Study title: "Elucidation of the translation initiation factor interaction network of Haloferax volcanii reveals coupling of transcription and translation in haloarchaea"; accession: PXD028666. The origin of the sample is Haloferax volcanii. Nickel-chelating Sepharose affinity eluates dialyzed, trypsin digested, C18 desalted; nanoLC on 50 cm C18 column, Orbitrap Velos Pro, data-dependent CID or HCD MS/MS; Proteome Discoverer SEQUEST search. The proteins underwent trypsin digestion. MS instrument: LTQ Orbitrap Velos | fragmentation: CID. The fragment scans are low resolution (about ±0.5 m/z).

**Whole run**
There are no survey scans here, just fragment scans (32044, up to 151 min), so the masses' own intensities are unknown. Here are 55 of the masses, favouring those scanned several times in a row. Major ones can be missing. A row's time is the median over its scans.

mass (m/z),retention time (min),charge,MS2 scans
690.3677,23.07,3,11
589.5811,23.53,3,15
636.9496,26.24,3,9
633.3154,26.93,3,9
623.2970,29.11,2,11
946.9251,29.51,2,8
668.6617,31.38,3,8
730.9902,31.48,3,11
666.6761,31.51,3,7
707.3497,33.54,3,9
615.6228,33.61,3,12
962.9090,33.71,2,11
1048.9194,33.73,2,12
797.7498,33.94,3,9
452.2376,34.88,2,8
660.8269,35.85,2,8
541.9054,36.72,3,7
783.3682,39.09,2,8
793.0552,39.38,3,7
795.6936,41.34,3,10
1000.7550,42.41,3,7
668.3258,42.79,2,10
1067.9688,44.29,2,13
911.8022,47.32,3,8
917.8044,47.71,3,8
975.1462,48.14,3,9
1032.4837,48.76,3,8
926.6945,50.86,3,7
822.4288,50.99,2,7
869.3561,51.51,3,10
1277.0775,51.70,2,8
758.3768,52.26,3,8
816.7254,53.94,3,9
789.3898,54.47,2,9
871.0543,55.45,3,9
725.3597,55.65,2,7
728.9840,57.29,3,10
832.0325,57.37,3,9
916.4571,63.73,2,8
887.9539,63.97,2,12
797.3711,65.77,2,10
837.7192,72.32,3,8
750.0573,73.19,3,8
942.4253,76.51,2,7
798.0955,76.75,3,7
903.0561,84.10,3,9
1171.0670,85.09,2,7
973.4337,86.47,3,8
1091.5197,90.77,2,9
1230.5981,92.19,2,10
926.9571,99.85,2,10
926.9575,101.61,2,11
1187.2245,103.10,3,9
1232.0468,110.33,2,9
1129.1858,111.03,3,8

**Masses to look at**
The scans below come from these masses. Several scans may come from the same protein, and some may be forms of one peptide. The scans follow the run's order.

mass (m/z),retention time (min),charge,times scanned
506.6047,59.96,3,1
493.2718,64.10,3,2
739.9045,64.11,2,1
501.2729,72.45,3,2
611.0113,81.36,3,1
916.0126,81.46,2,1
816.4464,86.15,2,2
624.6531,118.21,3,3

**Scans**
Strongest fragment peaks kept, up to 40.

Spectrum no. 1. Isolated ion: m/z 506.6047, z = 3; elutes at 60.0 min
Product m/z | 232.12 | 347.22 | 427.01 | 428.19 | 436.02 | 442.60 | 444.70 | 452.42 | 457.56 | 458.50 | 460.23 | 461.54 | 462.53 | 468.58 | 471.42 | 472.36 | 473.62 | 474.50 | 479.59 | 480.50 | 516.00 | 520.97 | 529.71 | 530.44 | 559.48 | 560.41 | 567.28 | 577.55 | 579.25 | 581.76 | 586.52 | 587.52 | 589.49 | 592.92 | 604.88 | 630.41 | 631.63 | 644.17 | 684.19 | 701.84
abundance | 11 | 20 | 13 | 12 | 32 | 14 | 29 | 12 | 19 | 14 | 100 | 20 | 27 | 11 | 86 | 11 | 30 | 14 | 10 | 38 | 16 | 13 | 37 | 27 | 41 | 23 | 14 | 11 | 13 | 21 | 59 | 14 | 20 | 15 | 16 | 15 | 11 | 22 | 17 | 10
Match: M[+15.9949]KIVPDTSAVIDGR (90%)
Peaks accounted for: 232.12 = y2, 347.22 = y3, 460.23 = y4, 559.48 = y5, 630.41 = y6, 516.00 = y10++, 444.70 = b8++, 480.50 = b9++, 529.71 = b10++, 586.52 = b11++, 644.17 = b12++, 567.28 = b5-H2O, 436.02 = b8-H2O++, 471.42 = b9-H2O++ or b4-NH3

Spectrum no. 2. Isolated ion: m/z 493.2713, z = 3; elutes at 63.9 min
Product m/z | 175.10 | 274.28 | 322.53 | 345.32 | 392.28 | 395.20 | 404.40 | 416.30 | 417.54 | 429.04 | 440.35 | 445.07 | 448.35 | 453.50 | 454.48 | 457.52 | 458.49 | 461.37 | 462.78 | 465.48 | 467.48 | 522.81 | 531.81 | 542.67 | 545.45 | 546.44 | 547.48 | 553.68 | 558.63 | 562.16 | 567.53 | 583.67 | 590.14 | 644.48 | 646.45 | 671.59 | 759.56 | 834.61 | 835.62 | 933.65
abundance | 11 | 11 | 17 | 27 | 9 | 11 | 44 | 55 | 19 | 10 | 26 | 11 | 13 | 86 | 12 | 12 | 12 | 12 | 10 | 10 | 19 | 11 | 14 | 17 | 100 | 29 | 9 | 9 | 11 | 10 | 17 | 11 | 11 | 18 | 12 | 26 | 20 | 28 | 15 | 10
Match: AKGVSVEYVEAAVR (99%)
Peaks accounted for: 175.10 = y1, 274.28 = y2, 345.32 = y3, 416.30 = y4, 545.45 = y5, 644.48 = y6, 404.40 = y7++, 562.16 = y10++, 671.59 = b7, 834.61 = b8, 933.65 = b9, 467.48 = b9++, 531.81 = b10++, 567.53 = b11++, 458.49 = b9-H2O++, 558.63 = b11-H2O++, 546.44 = y5 iso1, 835.62 = b8 iso1

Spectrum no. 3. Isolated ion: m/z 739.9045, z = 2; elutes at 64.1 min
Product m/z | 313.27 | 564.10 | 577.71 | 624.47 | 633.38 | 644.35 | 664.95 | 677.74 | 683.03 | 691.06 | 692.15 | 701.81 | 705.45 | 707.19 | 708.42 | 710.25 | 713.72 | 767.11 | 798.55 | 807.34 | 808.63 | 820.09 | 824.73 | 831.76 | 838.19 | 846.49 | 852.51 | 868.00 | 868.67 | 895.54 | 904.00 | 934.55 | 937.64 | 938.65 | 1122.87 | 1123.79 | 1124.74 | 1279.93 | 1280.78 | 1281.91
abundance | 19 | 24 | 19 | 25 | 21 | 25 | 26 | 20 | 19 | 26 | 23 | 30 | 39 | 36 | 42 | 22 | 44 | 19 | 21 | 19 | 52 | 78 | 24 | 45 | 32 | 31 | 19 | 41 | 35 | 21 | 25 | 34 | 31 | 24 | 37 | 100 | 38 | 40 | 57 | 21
Match: AKGVSVEYVEAAVR isolated at M+1 (60%)
Peaks accounted for: 644.35 = y6, 807.34 = y7, 1122.87 = y10

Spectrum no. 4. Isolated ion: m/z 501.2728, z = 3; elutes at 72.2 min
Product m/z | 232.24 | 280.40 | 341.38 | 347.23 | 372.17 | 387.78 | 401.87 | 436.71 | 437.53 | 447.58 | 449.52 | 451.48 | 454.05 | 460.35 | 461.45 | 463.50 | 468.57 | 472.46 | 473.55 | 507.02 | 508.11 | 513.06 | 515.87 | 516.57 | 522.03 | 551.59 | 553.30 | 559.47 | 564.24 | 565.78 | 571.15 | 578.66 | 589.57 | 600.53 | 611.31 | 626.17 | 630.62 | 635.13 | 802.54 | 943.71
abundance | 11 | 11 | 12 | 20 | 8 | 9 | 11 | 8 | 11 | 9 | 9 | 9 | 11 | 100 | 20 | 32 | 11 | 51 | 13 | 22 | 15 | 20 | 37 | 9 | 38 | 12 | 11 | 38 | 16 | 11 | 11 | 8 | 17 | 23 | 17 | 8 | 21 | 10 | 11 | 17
Compared with scan 1, this peptide measures about 16.00 Da lighter. Shared peaks include that scan's y2, y3, y4, y5, y6 and y10++. Moved by the same mass, divided by the ion's charge: that scan's b10++ to 522.03, b11++ to 578.66.
Match: MKIVPDTSAVIDGR (99%)
Peaks accounted for: 232.24 = y2, 347.23 = y3, 460.35 = y4, 559.47 = y5, 280.40 = y5++, 630.62 = y6, 515.87 = y10++, 565.78 = y11++, 943.71 = b9, 522.03 = b10++, 578.66 = b11++, 463.50 = b9-H2O++, 513.06 = b10-H2O++, 472.46 = b4 or b9++, 461.45 = y4 iso1

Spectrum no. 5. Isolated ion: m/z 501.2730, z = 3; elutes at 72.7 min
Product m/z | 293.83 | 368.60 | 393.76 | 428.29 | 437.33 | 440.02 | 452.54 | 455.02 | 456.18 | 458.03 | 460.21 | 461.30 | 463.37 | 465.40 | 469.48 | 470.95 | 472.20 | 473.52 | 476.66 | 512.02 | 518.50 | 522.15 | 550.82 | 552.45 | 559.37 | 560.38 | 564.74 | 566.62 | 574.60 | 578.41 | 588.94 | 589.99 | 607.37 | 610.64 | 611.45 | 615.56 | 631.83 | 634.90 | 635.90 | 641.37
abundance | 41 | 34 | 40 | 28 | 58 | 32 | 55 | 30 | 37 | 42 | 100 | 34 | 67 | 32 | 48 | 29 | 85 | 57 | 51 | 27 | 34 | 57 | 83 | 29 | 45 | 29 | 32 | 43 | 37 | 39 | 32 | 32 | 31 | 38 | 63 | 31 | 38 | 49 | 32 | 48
Same precursor as scan 4 and at about the same time. Shared peaks include scan 4's b11++, y4 and y5.
Match: MKIVPDTSAVIDGR (90%)
Peaks accounted for: 460.21 = y4, 559.37 = y5, 578.41 = b11++, 472.20 = b4 or b9++, 461.30 = y4 iso1

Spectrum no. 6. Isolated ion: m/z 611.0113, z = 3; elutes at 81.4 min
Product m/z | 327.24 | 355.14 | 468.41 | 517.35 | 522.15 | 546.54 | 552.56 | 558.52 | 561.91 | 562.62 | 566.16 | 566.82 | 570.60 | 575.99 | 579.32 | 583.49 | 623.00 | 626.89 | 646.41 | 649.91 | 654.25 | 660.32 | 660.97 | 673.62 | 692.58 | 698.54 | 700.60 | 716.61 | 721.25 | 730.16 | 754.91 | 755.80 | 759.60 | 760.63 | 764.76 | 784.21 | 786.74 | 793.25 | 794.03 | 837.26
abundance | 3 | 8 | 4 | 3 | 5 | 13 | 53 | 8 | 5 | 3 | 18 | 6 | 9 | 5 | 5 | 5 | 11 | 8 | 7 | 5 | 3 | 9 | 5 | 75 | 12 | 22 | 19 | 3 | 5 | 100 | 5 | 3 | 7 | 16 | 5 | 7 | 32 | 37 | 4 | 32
Match: SATLLTSDVVQAEVAKAK (90%)
Peaks accounted for: 716.61 = y7, 579.32 = y11++, 623.00 = y12++, 673.62 = y13++, 730.16 = y14++, 786.74 = y15++, 837.26 = y16++, 570.60 = y11-H2O++, 355.14 = b4-H2O, 558.52 = b11++ or y16+++

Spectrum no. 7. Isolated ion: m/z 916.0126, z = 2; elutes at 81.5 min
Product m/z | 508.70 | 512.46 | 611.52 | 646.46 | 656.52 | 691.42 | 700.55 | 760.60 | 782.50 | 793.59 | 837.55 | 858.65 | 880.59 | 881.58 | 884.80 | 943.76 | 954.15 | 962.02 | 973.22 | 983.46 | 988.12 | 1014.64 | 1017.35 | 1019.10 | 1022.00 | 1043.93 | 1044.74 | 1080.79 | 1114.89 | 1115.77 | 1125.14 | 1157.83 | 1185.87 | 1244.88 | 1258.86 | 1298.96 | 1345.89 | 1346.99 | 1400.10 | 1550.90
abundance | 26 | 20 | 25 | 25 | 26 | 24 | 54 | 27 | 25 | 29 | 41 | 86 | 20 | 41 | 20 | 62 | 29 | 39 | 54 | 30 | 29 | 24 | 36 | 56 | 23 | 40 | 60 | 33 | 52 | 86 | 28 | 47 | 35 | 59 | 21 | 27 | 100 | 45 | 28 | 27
Match: SATLLTSDVVQAEVAKAK (90%)
Peaks accounted for: 943.76 = y9, 1157.83 = y11, 1244.88 = y12, 1345.89 = y13, 1115.77 = b11, 656.52 = b7-H2O, 646.46 = a7, 1346.99 = y13 iso1

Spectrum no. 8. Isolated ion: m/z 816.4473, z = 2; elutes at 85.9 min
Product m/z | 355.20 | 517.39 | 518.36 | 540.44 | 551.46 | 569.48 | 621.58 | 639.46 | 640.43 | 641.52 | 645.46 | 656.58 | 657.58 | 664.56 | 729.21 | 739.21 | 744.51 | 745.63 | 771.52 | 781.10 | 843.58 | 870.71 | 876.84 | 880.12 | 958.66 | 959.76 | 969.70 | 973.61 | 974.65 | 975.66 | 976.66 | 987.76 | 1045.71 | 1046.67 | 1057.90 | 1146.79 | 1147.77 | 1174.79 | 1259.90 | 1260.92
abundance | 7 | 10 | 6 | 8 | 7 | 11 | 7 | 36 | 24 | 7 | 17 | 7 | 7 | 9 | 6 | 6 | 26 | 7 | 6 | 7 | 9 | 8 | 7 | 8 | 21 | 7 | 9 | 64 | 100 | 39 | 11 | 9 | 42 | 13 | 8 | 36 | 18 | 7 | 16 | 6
Relative to scan 7, this peptide measures about 199.13 Da lighter. Shifted by that mass: scan 7's y9 to 744.51 (y7 here), y11 to 958.66 (y9 here), y12 to 1045.71 (y10 here), y13 to 1146.79 (y11 here).
Match: SATLLTSDVVQAEVAK (99%)
Peaks accounted for: 517.39 = y5, 645.46 = y6, 744.51 = y7, 843.58 = y8, 958.66 = y9, 1045.71 = y10, 1146.79 = y11, 1259.90 = y12, 987.76 = b10, 621.58 = y12-H2O++, 355.20 = b4-H2O, 569.48 = b6-H2O, 656.58 = b7-H2O, 771.52 = b8-H2O, 870.71 = b9-H2O, 969.70 = b10-H2O, 745.63 = y7 iso1, 1046.67 = y10 iso1, 1147.77 = y11 iso1, 1260.92 = y12 iso1

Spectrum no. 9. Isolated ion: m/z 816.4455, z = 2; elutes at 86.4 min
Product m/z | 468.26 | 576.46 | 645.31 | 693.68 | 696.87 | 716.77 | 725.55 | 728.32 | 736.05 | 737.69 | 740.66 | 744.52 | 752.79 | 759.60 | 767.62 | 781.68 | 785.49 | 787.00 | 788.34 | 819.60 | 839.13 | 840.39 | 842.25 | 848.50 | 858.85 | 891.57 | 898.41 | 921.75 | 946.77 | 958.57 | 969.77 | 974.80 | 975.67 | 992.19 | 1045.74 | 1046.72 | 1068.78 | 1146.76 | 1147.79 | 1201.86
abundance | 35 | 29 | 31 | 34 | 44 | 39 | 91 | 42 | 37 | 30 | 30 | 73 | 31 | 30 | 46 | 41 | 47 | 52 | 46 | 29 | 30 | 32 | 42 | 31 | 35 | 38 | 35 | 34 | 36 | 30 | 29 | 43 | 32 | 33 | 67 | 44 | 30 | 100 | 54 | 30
Same precursor as scan 8. Shared peaks include that scan's y6, y7, y9, y10 and y11.
Match: SATLLTSDVVQAEVAK (90%)
Peaks accounted for: 645.31 = y6, 744.52 = y7, 958.57 = y9, 1045.74 = y10, 1146.76 = y11, 737.69 = y14++, 969.77 = b10-H2O, 1046.72 = y10 iso1, 1147.79 = y11 iso1

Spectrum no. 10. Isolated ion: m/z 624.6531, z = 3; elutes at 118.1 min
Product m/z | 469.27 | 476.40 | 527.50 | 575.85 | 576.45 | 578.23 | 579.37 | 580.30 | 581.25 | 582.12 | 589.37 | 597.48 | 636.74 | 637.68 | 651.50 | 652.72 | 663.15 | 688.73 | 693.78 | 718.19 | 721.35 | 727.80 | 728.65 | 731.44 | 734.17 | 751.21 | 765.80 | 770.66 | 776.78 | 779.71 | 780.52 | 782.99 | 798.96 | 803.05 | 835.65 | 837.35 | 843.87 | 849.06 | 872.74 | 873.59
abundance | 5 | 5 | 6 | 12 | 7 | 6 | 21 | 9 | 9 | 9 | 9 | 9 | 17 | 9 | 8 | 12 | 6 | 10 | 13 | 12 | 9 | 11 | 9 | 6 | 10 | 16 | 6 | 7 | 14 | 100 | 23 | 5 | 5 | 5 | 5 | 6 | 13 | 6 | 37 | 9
Match: GAGEGDIDALIRDIATER (99%)
Peaks accounted for: 476.40 = y4, 589.37 = y5, 579.37 = y10++, 636.74 = y11++, 693.78 = y12++, 751.21 = y13++, 779.71 = y14++, 843.87 = y15++, 872.74 = y16++

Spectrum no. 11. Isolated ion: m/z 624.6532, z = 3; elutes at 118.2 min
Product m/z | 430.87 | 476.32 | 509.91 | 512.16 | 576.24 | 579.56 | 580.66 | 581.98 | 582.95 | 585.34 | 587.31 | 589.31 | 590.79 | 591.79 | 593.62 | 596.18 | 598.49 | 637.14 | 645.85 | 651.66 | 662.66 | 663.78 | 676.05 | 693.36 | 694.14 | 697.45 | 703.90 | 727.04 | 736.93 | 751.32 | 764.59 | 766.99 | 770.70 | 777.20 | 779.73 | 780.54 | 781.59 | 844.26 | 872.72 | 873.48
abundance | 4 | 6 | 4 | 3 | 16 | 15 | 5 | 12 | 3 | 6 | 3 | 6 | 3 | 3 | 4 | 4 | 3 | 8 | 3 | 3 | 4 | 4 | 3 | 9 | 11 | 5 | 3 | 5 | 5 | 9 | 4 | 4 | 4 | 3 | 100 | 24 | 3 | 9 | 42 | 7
Same precursor as scan 10 and at about the same time. The peaks in common include that scan's y4, y5, y10++, y12++, y13++, y14++, y15++ and y16++.
Match: GAGEGDIDALIRDIATER (99%)
Peaks accounted for: 476.32 = y4, 589.31 = y5, 579.56 = y10++, 693.36 = y12++, 751.32 = y13++, 779.73 = y14++, 844.26 = y15++, 872.72 = y16++, 581.98 = y16+++

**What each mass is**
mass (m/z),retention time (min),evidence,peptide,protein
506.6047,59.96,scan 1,M[+15.9949]KIVPDTSAVIDGR,ArNOG04375 family protein (D4GRW2)
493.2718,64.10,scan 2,AKGVSVEYVEAAVR,ArNOG04375 family protein (D4GRW2)
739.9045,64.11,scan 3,AKGVSVEYVEAAVR isolated at M+1 (uncertain),"ArNOG04375 family protein (D4GRW2), if the peptide is right"
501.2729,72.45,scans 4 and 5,MKIVPDTSAVIDGR,ArNOG04375 family protein (D4GRW2)
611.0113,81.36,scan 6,SATLLTSDVVQAEVAKAK,ArNOG04375 family protein (D4GRW2)
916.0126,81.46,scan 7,SATLLTSDVVQAEVAKAK,ArNOG04375 family protein (D4GRW2)
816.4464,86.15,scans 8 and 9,SATLLTSDVVQAEVAK,ArNOG04375 family protein (D4GRW2)
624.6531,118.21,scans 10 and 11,GAGEGDIDALIRDIATER,ArNOG04375 family protein (D4GRW2)

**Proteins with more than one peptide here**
- Scans 1, 2, 4, 5, 6, 7, 8, 9, 10 and 11: 5 peptides of ArNOG04375 family protein (HVO_0421, D4GRW2). These scans cover residues 1-14 and 85-132 of its 626 residues. Scan 3 may belong here too.